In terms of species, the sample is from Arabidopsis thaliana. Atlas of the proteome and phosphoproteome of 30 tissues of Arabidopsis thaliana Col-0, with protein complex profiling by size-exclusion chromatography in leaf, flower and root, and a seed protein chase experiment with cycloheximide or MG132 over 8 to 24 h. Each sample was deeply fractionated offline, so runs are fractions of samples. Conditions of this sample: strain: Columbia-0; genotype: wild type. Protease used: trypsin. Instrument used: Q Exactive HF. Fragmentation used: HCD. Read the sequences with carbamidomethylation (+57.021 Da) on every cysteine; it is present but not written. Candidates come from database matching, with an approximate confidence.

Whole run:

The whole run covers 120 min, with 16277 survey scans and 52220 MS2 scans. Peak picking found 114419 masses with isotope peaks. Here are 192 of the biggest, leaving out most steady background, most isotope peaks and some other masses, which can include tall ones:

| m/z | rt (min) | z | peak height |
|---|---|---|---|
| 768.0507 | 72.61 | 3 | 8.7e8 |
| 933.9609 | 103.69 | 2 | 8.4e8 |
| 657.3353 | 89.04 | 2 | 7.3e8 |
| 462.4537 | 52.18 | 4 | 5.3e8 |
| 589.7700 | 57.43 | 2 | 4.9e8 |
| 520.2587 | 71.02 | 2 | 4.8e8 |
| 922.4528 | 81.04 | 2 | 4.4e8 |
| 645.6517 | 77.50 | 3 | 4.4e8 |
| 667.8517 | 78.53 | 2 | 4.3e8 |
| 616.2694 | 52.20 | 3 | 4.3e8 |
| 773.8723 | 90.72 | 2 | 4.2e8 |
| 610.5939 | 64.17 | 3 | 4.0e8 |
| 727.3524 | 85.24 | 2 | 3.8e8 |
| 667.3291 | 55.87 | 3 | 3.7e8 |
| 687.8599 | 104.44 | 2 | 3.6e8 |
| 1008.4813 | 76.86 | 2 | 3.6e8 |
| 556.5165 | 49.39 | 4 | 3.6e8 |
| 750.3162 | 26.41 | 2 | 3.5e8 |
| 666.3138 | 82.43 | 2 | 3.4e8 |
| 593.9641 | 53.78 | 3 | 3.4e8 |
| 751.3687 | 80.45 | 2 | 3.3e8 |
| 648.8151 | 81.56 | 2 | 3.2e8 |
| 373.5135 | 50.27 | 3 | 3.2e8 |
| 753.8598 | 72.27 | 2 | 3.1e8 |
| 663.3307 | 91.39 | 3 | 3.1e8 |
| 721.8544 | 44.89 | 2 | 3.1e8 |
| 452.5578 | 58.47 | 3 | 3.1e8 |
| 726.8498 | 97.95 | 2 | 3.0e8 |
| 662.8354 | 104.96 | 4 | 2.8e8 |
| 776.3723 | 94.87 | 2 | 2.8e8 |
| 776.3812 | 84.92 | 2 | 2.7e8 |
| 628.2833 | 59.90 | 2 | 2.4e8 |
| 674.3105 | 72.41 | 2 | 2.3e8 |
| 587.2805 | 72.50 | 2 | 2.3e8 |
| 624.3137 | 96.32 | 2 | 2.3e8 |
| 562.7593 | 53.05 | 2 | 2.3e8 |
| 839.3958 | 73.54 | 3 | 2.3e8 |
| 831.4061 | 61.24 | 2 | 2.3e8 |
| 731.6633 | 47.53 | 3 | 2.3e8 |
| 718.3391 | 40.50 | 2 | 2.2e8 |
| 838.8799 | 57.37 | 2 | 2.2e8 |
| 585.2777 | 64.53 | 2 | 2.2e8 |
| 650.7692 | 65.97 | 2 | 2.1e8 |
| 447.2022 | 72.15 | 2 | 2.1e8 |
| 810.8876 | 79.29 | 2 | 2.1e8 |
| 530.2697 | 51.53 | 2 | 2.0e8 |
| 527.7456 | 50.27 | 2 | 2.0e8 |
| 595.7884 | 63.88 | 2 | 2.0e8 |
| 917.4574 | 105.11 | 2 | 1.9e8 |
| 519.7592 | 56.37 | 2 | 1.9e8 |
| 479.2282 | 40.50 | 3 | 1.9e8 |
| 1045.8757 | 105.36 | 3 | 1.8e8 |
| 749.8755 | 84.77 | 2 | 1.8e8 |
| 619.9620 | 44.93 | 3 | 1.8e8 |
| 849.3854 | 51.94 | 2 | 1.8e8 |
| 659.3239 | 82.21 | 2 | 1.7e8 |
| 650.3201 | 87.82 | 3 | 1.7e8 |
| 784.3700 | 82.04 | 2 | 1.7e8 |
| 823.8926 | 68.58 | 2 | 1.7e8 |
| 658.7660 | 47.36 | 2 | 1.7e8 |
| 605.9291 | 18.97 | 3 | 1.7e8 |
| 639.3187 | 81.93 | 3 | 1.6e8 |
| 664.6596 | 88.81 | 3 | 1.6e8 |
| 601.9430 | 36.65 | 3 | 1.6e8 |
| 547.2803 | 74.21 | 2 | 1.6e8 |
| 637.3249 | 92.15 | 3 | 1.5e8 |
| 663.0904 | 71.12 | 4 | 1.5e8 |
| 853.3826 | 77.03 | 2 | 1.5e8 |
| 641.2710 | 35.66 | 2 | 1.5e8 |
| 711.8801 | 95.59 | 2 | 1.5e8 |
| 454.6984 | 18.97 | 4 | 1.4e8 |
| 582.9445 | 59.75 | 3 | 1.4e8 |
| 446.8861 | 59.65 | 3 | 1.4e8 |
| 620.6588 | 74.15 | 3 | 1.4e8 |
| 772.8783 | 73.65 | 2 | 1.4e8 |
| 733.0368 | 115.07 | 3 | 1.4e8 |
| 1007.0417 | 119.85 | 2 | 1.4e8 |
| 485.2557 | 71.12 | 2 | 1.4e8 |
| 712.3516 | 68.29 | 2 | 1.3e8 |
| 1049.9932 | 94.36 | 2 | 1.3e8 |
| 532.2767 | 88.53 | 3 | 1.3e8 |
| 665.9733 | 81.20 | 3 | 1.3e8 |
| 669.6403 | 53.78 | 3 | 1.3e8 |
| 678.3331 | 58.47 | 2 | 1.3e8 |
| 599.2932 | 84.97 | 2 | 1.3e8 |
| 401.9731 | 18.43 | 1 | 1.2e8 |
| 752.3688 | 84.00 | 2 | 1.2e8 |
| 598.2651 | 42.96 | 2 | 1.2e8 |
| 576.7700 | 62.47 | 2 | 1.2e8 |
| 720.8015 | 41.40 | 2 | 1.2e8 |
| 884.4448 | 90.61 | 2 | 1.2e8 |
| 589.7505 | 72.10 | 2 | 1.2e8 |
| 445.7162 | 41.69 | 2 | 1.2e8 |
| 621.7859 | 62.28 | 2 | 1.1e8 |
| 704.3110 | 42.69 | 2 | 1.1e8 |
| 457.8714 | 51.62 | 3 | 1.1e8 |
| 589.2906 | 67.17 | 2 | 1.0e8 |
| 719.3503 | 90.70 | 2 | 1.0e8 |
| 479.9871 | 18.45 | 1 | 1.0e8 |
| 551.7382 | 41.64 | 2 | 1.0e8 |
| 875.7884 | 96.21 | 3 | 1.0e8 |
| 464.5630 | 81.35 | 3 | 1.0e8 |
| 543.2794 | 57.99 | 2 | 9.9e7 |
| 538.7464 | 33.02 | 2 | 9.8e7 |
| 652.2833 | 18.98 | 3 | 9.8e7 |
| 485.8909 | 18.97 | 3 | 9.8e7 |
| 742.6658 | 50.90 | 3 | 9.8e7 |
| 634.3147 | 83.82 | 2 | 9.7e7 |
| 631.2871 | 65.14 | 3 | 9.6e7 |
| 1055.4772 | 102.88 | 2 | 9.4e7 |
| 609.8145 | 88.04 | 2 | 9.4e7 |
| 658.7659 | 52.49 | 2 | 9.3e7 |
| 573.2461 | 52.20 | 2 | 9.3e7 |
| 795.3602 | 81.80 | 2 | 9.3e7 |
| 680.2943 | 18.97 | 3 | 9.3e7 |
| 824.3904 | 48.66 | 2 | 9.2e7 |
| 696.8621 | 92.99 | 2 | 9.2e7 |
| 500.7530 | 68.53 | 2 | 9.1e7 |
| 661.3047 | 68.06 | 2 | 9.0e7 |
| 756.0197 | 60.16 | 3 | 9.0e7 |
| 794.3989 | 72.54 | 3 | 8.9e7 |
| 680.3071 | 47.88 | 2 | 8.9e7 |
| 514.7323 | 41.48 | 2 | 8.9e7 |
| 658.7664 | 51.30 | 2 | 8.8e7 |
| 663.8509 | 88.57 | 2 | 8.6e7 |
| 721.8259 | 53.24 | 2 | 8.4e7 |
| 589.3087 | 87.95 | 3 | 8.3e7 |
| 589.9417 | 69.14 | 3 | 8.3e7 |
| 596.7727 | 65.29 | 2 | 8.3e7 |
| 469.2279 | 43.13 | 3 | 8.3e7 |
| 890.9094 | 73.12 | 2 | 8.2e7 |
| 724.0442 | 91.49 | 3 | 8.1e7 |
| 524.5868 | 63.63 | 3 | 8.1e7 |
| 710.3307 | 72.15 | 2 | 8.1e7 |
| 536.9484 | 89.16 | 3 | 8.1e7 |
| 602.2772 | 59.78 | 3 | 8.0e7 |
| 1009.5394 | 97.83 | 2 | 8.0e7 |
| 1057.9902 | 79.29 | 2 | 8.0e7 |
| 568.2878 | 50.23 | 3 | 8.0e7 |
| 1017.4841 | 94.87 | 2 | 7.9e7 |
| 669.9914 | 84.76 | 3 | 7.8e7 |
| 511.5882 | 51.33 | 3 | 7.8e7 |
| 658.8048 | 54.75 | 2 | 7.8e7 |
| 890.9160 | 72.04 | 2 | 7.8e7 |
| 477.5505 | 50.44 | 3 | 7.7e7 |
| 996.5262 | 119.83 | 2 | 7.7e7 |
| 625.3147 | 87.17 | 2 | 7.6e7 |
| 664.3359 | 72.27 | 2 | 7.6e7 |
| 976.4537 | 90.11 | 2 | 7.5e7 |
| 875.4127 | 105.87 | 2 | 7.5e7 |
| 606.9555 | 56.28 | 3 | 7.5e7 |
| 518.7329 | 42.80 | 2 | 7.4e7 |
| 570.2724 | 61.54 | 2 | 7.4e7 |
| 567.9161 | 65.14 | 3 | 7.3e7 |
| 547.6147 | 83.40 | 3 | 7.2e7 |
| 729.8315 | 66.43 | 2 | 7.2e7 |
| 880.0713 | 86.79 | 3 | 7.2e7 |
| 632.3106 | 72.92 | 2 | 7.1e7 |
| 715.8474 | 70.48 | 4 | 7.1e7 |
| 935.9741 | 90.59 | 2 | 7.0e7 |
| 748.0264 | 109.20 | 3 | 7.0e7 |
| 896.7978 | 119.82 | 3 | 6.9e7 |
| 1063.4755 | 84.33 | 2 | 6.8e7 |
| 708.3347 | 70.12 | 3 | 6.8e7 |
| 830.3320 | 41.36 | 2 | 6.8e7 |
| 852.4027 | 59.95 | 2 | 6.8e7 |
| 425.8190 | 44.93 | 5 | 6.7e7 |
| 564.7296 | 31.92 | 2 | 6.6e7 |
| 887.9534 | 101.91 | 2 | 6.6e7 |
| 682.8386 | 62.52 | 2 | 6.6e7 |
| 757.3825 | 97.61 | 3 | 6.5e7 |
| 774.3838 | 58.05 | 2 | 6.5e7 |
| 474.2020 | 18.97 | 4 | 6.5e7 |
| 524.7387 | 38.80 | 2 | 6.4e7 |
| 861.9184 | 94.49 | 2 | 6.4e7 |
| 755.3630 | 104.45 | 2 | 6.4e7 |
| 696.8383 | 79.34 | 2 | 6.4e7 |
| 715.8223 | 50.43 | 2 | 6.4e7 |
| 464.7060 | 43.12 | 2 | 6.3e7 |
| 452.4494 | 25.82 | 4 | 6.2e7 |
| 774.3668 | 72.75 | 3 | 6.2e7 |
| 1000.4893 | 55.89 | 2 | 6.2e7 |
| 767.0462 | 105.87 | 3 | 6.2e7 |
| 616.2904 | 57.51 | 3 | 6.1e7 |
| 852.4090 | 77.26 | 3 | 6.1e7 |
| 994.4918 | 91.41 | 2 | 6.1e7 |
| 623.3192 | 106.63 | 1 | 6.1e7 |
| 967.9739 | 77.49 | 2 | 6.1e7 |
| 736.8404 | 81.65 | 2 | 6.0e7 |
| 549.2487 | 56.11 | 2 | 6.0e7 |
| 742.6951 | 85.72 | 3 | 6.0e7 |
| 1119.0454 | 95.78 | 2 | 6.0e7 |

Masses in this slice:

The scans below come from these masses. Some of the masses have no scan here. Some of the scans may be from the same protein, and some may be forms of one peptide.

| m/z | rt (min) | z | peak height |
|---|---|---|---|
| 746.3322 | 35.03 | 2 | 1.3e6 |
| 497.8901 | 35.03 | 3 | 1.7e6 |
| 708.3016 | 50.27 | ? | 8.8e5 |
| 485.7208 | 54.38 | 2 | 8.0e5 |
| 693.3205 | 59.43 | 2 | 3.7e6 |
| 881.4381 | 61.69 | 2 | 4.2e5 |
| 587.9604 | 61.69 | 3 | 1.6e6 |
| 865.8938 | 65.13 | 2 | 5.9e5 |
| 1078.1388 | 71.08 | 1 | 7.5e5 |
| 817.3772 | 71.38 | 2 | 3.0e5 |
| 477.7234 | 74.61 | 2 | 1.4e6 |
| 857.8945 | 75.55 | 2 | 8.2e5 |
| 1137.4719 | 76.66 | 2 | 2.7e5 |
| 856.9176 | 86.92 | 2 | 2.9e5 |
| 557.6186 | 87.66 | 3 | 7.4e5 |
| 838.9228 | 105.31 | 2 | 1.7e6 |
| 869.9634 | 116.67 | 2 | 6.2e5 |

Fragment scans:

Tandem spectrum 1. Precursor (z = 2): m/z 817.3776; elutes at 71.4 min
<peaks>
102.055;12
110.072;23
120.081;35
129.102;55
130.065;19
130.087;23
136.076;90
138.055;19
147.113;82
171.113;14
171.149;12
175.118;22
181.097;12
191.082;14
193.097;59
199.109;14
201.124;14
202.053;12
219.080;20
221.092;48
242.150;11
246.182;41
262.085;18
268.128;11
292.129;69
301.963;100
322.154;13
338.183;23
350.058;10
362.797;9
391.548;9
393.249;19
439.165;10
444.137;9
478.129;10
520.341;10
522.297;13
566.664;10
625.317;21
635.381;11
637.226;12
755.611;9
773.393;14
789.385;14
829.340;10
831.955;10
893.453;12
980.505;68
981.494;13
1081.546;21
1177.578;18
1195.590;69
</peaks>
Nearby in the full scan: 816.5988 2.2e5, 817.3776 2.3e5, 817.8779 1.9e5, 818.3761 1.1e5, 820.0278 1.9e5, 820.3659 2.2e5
Interpretation: GYAM[Oxidation]NTSEELEFVK
Probability correct: 0.99
From: Bifunctional D-cysteine desulfhydrase/1-aminocyclopropane-1-carboxylate deaminase, mitochondrial (DCD, F4HYF3)
Peak labels: 136.076 is Y immonium, 147.113 is y1, 1195.590 is y10, 292.129 is b3, 980.505 is y8, 193.097 is a2, 129.102 is y1-H2O, 221.092 is b2, 246.182 is y2, 120.081 is F immonium, 130.087 is y1-NH3, 1081.546 is y9, 219.080 is int AM[Oxidation], 393.249 is y3, 262.085 is int M[Oxidation]N, 1177.578 is y10-H2O, 522.297 is y4, 893.453 is y7, 102.055 is E immonium, 637.226 is b6-NH3, 635.381 is y5, 439.165 is b4

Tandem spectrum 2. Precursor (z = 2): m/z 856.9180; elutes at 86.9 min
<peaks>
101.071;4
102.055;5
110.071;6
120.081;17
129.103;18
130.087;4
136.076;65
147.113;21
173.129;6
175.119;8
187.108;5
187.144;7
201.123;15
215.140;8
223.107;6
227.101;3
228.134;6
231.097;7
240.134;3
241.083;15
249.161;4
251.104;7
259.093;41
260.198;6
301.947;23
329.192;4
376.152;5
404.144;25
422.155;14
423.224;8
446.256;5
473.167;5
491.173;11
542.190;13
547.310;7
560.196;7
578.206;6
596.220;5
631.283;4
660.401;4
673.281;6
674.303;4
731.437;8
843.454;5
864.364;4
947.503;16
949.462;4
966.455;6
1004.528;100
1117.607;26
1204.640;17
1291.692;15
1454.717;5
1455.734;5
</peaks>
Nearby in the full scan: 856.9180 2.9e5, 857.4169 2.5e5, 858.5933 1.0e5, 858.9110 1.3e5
Interpretation: EEYSSIGSEALTN[Deamidated]ALK
Probability correct: 0.95
From: Bifunctional D-cysteine desulfhydrase/1-aminocyclopropane-1-carboxylate deaminase, mitochondrial (DCD, F4HYF3)
Peak labels: 1004.528 is y10, 136.076 is Y immonium, 259.093 is b2, 1117.607 is y11, 404.144 is b3-H2O, 147.113 is y1, 129.103 is y1-H2O, 1204.640 is y12, 947.503 is y9, 241.083 is b2-H2O, 1291.692 is y13, 201.123 is int SI, 422.155 is b3, 491.173 is b4-H2O, 215.140 is int LT, 731.437 is y7, 231.097 is a2, 187.144 is int LT-CO, 547.310 is y5, 251.104 is int YS, 578.206 is b5-H2O, 223.107 is int YS-CO, 260.198 is y2, 173.129 is int SI-CO, 843.454 is y8-NH3, 446.256 is y4, 102.055 is a1, 596.220 is b5, 1454.717 is y14, 130.087 is y1-NH3, 660.401 is y6

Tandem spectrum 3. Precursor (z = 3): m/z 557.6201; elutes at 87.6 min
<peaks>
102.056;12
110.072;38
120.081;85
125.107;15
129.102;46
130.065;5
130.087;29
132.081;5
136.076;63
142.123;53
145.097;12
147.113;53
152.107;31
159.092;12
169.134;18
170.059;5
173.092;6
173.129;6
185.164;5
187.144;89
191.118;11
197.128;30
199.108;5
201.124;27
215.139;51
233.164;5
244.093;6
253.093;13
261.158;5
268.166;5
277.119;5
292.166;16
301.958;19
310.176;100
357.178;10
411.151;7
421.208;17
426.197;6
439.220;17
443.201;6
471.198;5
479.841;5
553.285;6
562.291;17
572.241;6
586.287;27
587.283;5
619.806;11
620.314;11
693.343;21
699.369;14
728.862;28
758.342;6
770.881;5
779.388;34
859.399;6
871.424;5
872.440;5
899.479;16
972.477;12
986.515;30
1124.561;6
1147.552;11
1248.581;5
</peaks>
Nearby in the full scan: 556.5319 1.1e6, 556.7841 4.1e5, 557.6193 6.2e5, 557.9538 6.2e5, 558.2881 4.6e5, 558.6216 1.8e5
Interpretation: LTAFDHSSLLFEYK
Probability correct: 0.99
From: Probable inactive purple acid phosphatase 27 (PAP27, Q5MAU8)
Peak labels: 310.176 is y2, 187.144 is a2, 120.081 is F immonium, 136.076 is Y immonium, 147.113 is y1, 215.139 is b2, 129.102 is y1-H2O, 110.072 is H immonium, 779.388 is y13^2+, 986.515 is y8, 197.128 is b2-H2O, 130.087 is y1-NH3, 728.862 is y12^2+, 201.124 is int SL, 586.287 is y4, 693.343 is y11^2+, 439.220 is y3, 562.291 is y9^2+, 421.208 is y3-H2O, 292.166 is y2-H2O, 899.479 is y7, 699.369 is y5, 253.093 is int DH, 145.097 is int TA-CO, 972.477 is b9, 102.056 is E immonium, 619.806 is y10^2+, 173.129 is int SL-CO, 173.092 is int TA, 553.285 is y9-H2O^2+, 859.399 is b8, 471.198 is int AFDH, 233.164 is int LF-CO, 261.158 is int LF, 770.881 is y13-NH3^2+, 277.119 is int FE, 268.166 is b3-H2O

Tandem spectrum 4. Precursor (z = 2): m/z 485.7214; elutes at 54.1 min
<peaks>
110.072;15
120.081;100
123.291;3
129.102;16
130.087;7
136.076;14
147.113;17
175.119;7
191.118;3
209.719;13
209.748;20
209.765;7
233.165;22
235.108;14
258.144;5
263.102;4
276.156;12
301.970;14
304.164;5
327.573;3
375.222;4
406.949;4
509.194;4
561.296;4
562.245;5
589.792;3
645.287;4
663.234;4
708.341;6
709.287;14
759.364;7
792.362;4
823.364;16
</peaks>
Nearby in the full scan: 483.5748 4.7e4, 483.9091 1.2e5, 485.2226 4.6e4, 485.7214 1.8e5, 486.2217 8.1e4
Interpretation: FDM[Oxidation]WVEK
Probability correct: 0.99
From: Acid phosphatase-like protein (F13M23.290, Q9SW12)
Peak labels: 120.081 is F immonium, 147.113 is y1, 823.364 is y6, 129.102 is y1-H2O, 235.108 is a2, 276.156 is y2, 759.364 is y6-CH4SO, 130.087 is y1-NH3, 708.341 is y5, 258.144 is y2-H2O, 263.102 is b2, 375.222 is y3, 561.296 is y4

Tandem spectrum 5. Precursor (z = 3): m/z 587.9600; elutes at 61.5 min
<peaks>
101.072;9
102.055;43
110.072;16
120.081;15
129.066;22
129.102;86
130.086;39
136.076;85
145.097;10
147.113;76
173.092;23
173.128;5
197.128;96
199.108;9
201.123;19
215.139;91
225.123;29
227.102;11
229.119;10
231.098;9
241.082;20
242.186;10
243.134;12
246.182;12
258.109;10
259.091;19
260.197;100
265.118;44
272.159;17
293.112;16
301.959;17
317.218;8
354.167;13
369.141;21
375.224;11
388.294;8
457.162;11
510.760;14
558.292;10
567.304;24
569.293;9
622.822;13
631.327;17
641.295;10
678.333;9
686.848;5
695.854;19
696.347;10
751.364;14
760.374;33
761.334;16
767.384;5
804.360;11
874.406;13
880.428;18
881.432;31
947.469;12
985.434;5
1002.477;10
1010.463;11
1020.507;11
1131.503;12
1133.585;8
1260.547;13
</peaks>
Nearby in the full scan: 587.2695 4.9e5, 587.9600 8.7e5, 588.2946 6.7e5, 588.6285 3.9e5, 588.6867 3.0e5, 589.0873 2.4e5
Interpretation: EIEEQLNYRPDDLK
Probability correct: 0.99
From: Bifunctional D-cysteine desulfhydrase/1-aminocyclopropane-1-carboxylate deaminase, mitochondrial (DCD, F4HYF3)
Peak labels: 260.197 is y2, 215.139 is a2, 129.102 is y1-H2O, 136.076 is Y immonium, 147.113 is y1, 102.055 is a1, 130.086 is y1-NH3, 760.374 is y12^2+, 881.432 is prec^2+, 225.123 is b2-H2O, 567.304 is y9^2+, 241.082 is int EE-H2O, 201.123 is int DL-CO, 259.091 is int EE, 695.854 is y11^2+, 631.327 is y10^2+, 510.760 is y8^2+, 751.364 is y12-H2O^2+, 622.822 is y10-NH3^2+, 354.167 is b3-H2O, 243.134 is b2, 375.224 is y3, 1020.507 is y8, 242.186 is y2-H2O, 229.119 is int DL, 258.109 is int EQ, 558.292 is y9-H2O^2+, 569.293 is y5-H2O, 231.098 is int EE-CO, 101.072 is Q immonium, 1133.585 is y9, 686.848 is y11-H2O^2+

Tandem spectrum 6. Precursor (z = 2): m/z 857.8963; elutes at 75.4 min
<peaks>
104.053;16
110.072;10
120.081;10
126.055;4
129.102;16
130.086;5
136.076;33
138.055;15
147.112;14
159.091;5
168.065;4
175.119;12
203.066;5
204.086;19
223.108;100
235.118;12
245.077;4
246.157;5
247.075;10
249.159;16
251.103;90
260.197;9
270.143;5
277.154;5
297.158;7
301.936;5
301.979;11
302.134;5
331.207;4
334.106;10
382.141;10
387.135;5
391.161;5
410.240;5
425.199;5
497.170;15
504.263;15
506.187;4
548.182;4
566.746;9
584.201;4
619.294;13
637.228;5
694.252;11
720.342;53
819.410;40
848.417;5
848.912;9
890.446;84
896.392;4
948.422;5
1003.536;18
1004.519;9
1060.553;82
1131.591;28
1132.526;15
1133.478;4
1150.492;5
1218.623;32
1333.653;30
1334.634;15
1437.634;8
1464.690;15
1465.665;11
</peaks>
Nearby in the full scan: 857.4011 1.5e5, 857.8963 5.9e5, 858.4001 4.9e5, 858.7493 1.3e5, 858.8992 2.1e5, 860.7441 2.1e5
Interpretation: SYMDSAGLAVTDDEIK
Probability correct: 0.99
From: Calcium-binding protein CP1 (CP1, Q9FDX6)
Peak labels: 223.108 is a2, 251.103 is b2, 890.446 is y8, 1060.553 is y10, 720.342 is y6, 819.410 is y7, 136.076 is Y immonium, 1218.623 is y12, 1333.653 is y13, 1131.591 is y11, 1003.536 is y9, 129.102 is y1-H2O, 104.053 is M immonium, 504.263 is y4, 1464.690 is y14, 497.170 is b4, 147.112 is y1, 619.294 is y5, 694.252 is b7-H2O, 382.141 is b3, 334.106 is int MDS, 247.075 is int MD, 260.197 is y2, 130.086 is y1-NH3, 203.066 is int DS, 637.228 is b6-H2O, 245.077 is int DE, 584.201 is b5

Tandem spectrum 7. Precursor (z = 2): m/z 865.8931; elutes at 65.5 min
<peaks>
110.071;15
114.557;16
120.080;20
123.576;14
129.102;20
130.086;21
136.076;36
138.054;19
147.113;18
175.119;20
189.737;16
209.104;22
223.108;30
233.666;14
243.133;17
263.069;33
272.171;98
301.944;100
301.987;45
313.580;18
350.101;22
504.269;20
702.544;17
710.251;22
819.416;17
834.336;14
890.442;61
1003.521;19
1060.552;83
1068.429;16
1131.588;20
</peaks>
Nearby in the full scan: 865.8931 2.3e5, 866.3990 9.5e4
Against scan 6, this peptide measures about 15.99 Da heavier. Shared peaks include that scan's y1, y4, y7, y8, y9, y10 and y11.
Interpretation: SYM[Oxidation]DSAGLAVTDDEIK
Probability correct: 0.90
From: Calcium-binding protein CP1 (CP1, Q9FDX6)
Peak labels: 1060.552 is y10, 890.442 is y8, 136.076 is Y immonium, 223.108 is a2, 710.251 is b7-H2O, 350.101 is int M[Oxidation]DS, 130.086 is y1-NH3, 1131.588 is y11, 129.102 is y1-H2O, 504.269 is y4, 1003.521 is y9, 147.113 is y1, 819.416 is y7

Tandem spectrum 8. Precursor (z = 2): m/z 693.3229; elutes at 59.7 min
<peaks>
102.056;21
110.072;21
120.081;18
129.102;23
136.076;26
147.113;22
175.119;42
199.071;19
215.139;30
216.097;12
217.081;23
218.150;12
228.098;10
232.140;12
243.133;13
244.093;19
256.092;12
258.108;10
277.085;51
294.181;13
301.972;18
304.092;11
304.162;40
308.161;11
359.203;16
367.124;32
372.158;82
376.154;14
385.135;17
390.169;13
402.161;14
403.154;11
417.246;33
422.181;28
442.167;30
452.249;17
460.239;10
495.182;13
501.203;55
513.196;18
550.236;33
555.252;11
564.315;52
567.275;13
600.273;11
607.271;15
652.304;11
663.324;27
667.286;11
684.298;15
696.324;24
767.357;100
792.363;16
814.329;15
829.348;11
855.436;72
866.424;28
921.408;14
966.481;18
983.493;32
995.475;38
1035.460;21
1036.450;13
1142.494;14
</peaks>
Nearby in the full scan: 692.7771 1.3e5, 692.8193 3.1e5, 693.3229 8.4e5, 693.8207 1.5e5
Interpretation: EGSEQYQFIER
Probability correct: 0.95
From: Probable inactive purple acid phosphatase 27 (PAP27, Q5MAU8)
Peak labels: 855.436 is y6, 564.315 is y4, 175.119 is y1, 304.162 is y2, 417.246 is y3, 983.493 is y7, 136.076 is Y immonium, 102.056 is a1, 513.196 is b5-H2O, 120.081 is F immonium, 385.135 is b4-H2O, 402.161 is int GSEQ, 256.092 is b3-H2O
Probably co-isolated: ELM[Oxidation]EVAEDSFAK/2 at m/z 692.82, with 147.113 is y1, 218.150 is y2, 243.133 is b2, 390.169 is b3, 452.249 is y4, 567.275 is y5, 696.324 is y6, 767.357 is y7, 866.424 is y8, 995.475 is y9

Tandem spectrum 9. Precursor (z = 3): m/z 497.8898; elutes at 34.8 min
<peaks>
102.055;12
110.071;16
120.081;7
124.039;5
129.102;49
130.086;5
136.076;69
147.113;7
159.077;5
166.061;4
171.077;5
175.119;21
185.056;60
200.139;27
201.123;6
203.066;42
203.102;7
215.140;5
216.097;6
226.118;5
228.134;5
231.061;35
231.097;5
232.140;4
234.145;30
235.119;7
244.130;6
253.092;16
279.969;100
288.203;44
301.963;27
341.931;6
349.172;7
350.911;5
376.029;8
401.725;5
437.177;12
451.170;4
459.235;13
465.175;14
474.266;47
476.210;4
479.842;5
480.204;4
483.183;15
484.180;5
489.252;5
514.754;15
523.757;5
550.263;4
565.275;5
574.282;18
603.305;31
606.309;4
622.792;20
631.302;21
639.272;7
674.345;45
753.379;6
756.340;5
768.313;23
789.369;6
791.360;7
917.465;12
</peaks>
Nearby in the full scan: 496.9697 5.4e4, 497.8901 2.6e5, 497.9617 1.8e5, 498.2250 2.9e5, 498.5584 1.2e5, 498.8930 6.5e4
Interpretation: DDNTEDKAEGEIR
Probability correct: 0.99
From: BRI1 kinase inhibitor 1 (BKI1, Q9FMZ0)
Peak labels: 474.266 is y4, 674.345 is y6, 288.203 is y2, 203.066 is a2, 231.061 is b2, 603.305 is y5, 631.302 is y11^2+, 175.119 is y1, 622.792 is y11-NH3^2+, 574.282 is y10^2+, 514.754 is y9-H2O^2+, 459.235 is y8^2+, 917.465 is y8, 102.055 is E immonium, 401.725 is y7^2+, 565.275 is y10-H2O^2+, 523.757 is y9^2+

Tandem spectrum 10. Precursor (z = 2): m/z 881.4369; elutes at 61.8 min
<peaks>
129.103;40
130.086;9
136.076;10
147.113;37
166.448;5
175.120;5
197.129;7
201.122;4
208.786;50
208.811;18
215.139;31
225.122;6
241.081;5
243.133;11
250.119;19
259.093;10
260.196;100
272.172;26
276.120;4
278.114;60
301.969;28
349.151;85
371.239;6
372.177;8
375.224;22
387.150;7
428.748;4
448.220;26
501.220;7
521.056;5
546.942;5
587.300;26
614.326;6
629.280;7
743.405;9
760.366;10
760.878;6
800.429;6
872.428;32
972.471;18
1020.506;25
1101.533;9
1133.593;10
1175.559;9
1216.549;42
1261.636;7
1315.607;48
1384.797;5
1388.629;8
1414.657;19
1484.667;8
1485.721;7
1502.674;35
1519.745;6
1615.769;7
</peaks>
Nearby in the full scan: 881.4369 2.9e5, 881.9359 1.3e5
Same neutral mass as scan 5, at another charge and at about the same time. The peaks in common include scan 5's b2, y1, y2, y3, y8, y9 and y12^2+.
Interpretation: EIEEQLNYRPDDLK
Probability correct: 0.99
From: Bifunctional D-cysteine desulfhydrase/1-aminocyclopropane-1-carboxylate deaminase, mitochondrial (DCD, F4HYF3)
Peak labels: 260.196 is y2, 129.103 is y1-H2O, 147.113 is y1, 1502.674 is b12, 872.428 is prec-H2O^2+, 215.139 is a2, 587.300 is y5, 1020.506 is y8, 375.224 is y3, 243.133 is b2, 1133.593 is y9, 760.366 is y12^2+, 136.076 is Y immonium, 259.093 is int EE, 130.086 is y1-NH3, 743.405 is y6, 1175.559 is b9, 372.177 is b3, 1484.667 is b12-H2O, 629.280 is b5, 501.220 is b4, 387.150 is int EEQ, 1615.769 is b13, 1261.636 is y10, 225.122 is b2-H2O, 1519.745 is y12, 241.081 is int EE-H2O
Probably co-isolated: NYAVVDEGDSVNEVPR/2 at m/z 881.92, with 175.120 is y1, 272.172 is y2, 278.114 is b2, 349.151 is b3, 371.239 is y3, 448.220 is b4, 614.326 is y5, 800.429 is y7, 972.471 is y9, 1216.549 is y11, 1315.607 is y12, 1485.721 is y14

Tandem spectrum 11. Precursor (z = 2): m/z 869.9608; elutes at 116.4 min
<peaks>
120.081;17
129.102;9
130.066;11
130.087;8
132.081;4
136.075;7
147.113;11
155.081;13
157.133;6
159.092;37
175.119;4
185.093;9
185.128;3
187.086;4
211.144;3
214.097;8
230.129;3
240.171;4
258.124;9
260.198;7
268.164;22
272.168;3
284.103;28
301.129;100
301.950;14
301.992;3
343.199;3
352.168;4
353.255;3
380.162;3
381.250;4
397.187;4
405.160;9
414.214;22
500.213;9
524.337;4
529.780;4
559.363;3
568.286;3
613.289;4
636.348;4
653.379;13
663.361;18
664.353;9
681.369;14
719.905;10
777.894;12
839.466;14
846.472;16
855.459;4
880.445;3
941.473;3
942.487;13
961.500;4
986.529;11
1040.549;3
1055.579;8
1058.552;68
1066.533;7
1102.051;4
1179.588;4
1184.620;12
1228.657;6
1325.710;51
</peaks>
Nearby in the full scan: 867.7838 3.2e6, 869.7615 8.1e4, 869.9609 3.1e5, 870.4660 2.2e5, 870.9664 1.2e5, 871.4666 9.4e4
Interpretation: WNLPGLPN[Deamidated]GTELWIK
Probability correct: 0.99
From: Bifunctional D-cysteine desulfhydrase/1-aminocyclopropane-1-carboxylate deaminase, mitochondrial (DCD, F4HYF3)
Peak labels: 301.129 is b2, 1058.552 is y9, 1325.710 is y12, 159.092 is W immonium, 284.103 is b2-NH3, 268.164 is int LPG, 414.214 is b3, 663.361 is y12^2+, 846.472 is y7, 681.369 is b6, 155.081 is int PG, 653.379 is a6, 147.113 is y1, 719.905 is y13^2+, 129.102 is y1-H2O, 130.087 is y1-NH3, 260.198 is y2, 1228.657 is y11, 397.187 is b3-NH3, 381.250 is int LPGL, 529.780 is y9^2+, 961.500 is y8, 559.363 is y4, 211.144 is int LP, 568.286 is b5, 1040.549 is y9-H2O

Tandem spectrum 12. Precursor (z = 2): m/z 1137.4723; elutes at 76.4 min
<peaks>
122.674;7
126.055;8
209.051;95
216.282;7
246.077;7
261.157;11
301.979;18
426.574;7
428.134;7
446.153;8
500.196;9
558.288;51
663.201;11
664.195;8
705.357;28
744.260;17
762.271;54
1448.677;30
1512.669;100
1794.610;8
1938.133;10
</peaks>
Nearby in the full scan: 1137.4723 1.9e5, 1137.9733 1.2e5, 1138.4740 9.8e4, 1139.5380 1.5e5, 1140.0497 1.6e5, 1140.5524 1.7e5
Interpretation: DSGGECGVPAETM[Oxidation]FDFPAENK
Probability correct: 0.90
From: Probable inactive purple acid phosphatase 27 (PAP27, Q5MAU8)
Peak labels: 1512.669 is y13, 762.271 is b8, 558.288 is y5, 1448.677 is y13-CH4SO, 705.357 is y6, 744.260 is b8-H2O, 261.157 is y2, 663.201 is b7, 446.153 is b5

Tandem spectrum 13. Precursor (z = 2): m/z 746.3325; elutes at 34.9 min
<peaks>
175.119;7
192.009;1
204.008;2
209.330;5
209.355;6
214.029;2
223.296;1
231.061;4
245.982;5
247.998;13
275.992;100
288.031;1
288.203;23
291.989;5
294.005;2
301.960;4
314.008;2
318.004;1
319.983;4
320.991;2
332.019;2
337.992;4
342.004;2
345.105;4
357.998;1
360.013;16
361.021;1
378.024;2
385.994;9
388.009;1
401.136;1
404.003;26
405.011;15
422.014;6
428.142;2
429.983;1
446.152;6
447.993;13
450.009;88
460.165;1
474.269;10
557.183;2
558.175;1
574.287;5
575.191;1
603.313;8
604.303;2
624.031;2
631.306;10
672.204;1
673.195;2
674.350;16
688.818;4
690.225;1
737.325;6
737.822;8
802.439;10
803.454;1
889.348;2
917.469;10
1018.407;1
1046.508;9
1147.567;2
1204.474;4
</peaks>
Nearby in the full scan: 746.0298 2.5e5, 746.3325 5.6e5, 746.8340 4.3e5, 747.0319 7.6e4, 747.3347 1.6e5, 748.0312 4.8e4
Same neutral mass as scan 9, in a different charge state and at about the same time. Shared peaks include scan 9's y1, y2, y4, y5, y6, y8, y10^2+ and y11^2+.
Interpretation: DDNTEDKAEGEIR
Probability correct: 0.99
From: BRI1 kinase inhibitor 1 (BKI1, Q9FMZ0)
Peak labels: 288.203 is y2, 674.350 is y6, 631.306 is y11^2+, 917.469 is y8, 802.439 is y7, 474.269 is y4, 1046.508 is y9, 737.822 is prec-NH3^2+, 603.313 is y5, 175.119 is y1, 737.325 is prec-H2O^2+, 446.152 is b4, 574.287 is y10^2+, 688.818 is y12^2+, 231.061 is b2, 345.105 is b3, 1204.474 is b11, 428.142 is b4-H2O, 1147.567 is y10, 557.183 is b5-H2O, 889.348 is b8, 673.195 is b6-NH3, 1018.407 is b9, 690.225 is b6, 558.175 is b5-NH3, 575.191 is b5, 672.204 is b6-H2O, 460.165 is int DNTE

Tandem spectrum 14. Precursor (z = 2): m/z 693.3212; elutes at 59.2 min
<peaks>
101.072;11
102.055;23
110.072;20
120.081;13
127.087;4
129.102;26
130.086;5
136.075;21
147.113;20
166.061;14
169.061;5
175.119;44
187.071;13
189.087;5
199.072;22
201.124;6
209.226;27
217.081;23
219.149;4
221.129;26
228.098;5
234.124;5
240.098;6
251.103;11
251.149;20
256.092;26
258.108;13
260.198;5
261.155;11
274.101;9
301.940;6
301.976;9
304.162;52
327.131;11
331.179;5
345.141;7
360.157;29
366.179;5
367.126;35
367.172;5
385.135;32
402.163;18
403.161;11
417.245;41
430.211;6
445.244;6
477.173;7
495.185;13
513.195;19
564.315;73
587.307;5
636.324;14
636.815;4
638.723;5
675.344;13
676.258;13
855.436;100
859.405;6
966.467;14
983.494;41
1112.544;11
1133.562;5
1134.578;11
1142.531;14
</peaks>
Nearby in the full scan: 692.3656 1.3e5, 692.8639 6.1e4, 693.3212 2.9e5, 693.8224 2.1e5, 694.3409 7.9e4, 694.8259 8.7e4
The same precursor as scan 8. Shared peaks include that scan's y1, y2, y3, y4, y6 and y7.
Interpretation: EGSEQYQFIER
Probability correct: 0.99
From: Probable inactive purple acid phosphatase 27 (PAP27, Q5MAU8)
Peak labels: 855.436 is y6, 564.315 is y4, 304.162 is y2, 175.119 is y1, 983.494 is y7, 417.245 is y3, 385.135 is b4-H2O, 256.092 is b3-H2O, 217.081 is int SE, 102.055 is a1, 199.072 is int SE-H2O, 136.075 is Y immonium, 513.195 is b5-H2O, 402.163 is int GSEQ, 966.467 is y7-NH3, 675.344 is y5-NH3, 187.071 is b2, 120.081 is F immonium, 676.258 is b6-H2O, 258.108 is int EQ, 327.131 is int SEQ-H2O, 1112.544 is y8, 101.072 is Q immonium, 274.101 is b3, 345.141 is int SEQ, 240.098 is int EQ-H2O, 189.087 is int SE-CO, 169.061 is b2-H2O

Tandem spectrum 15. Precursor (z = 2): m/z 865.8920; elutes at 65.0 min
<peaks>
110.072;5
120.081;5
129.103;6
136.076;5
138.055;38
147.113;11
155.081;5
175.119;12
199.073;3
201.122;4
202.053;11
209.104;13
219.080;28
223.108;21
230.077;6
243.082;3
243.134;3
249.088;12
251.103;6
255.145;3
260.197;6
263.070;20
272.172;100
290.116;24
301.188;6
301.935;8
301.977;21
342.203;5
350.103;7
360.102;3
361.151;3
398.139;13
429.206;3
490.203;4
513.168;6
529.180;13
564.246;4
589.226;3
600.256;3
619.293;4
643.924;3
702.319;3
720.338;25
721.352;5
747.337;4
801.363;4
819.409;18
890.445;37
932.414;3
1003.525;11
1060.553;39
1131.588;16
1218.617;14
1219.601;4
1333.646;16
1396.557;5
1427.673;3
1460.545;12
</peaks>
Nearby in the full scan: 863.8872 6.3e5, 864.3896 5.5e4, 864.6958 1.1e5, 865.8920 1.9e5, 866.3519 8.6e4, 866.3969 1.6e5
Same precursor as scan 7. Recurring here: that scan's y1, y7, y8, y9, y10 and y11.
Interpretation: SYM[Oxidation]DSAGLAVTDDEIK
Probability correct: 0.99
From: Calcium-binding protein CP1 (CP1, Q9FDX6)
Peak labels: 1060.553 is y10, 890.445 is y8, 720.338 is y6, 223.108 is a2, 819.409 is y7, 1131.588 is y11, 1333.646 is y13, 1218.617 is y12, 398.139 is b3, 147.113 is y1, 1003.525 is y9, 350.103 is int M[Oxidation]DS, 129.103 is y1-H2O, 513.168 is b4, 260.197 is y2, 251.103 is b2, 136.076 is Y immonium, 619.293 is y5, 360.102 is int DDE

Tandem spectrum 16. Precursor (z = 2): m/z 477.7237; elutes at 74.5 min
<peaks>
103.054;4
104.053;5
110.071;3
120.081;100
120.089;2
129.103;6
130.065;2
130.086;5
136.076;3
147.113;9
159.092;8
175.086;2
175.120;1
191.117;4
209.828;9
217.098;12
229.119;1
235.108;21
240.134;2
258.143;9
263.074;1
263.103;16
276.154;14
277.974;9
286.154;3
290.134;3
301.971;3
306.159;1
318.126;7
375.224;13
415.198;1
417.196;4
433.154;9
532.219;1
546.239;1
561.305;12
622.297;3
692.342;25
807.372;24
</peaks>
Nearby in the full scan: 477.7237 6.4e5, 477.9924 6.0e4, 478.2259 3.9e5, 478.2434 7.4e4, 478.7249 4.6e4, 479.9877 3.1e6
Compared with scan 4, this peptide measures about 16.00 Da lighter. Shared peaks include that scan's b2, y1, y2, y3 and y4. Moved by the same mass: scan 4's y5 to 692.342, y6 to 807.372.
Interpretation: FDMWVEK
Probability correct: 0.99
From: Acid phosphatase-like protein (F13M23.290, Q9SW12)
Peak labels: 120.081 is F immonium, 692.342 is y5, 807.372 is y6, 235.108 is a2, 263.103 is b2, 276.154 is y2, 375.224 is y3, 561.305 is y4, 147.113 is y1, 258.143 is y2-H2O, 433.154 is int DMW, 159.092 is W immonium, 318.126 is int MW, 129.103 is y1-H2O, 130.086 is y1-NH3, 104.053 is M immonium, 417.196 is int MWV, 286.154 is int WV, 290.134 is int MW-CO, 229.119 is int VE, 546.239 is int MWVE, 532.219 is int DMWV, 415.198 is int WVE

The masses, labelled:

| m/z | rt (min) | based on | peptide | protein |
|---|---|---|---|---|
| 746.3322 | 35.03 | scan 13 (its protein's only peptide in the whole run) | DDNTEDKAEGEIR | BKI1 (rests on one peptide) |
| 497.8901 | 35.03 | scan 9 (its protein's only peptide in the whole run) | DDNTEDKAEGEIR | BKI1 (rests on one peptide) |
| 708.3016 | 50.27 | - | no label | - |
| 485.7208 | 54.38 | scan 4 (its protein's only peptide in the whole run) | FDM[Oxidation]WVEK | F13M23.290 (rests on one peptide) |
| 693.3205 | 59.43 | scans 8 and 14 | EGSEQYQFIER | PAP27 |
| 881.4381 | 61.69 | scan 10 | EIEEQLNYRPDDLK | DCD |
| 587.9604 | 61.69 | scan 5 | EIEEQLNYRPDDLK | DCD |
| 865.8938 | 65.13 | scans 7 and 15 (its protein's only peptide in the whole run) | SYM[Oxidation]DSAGLAVTDDEIK | CP1 (rests on one peptide) |
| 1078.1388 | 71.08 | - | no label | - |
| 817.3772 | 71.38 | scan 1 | GYAM[Oxidation]NTSEELEFVK | DCD |
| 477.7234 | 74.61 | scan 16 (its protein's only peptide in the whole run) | FDMWVEK | F13M23.290 (rests on one peptide) |
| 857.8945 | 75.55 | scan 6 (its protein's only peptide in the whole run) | SYMDSAGLAVTDDEIK | CP1 (rests on one peptide) |
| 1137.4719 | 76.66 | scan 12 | DSGGECGVPAETM[Oxidation]FDFPAENK | PAP27 |
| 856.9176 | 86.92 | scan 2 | EEYSSIGSEALTN[Deamidated]ALK | DCD |
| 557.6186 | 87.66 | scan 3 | LTAFDHSSLLFEYK | PAP27 |
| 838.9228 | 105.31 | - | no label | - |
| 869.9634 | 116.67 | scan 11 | WNLPGLPN[Deamidated]GTELWIK | DCD |

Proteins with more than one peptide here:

- Scans 1, 2, 5, 10 and 11: 4 peptides of Bifunctional D-cysteine desulfhydrase/1-aminocyclopropane-1-carboxylate deaminase, mitochondrial (DCD, F4HYF3). These scans cover residues 66-80, 174-189, 221-234 and 306-319 of its 401 residues.
- Scans 3, 8, 12 and 14: 3 peptides of Probable inactive purple acid phosphatase 27 (PAP27, Q5MAU8). These scans cover residues 383-403, 428-438 and 563-576 of its 611 residues.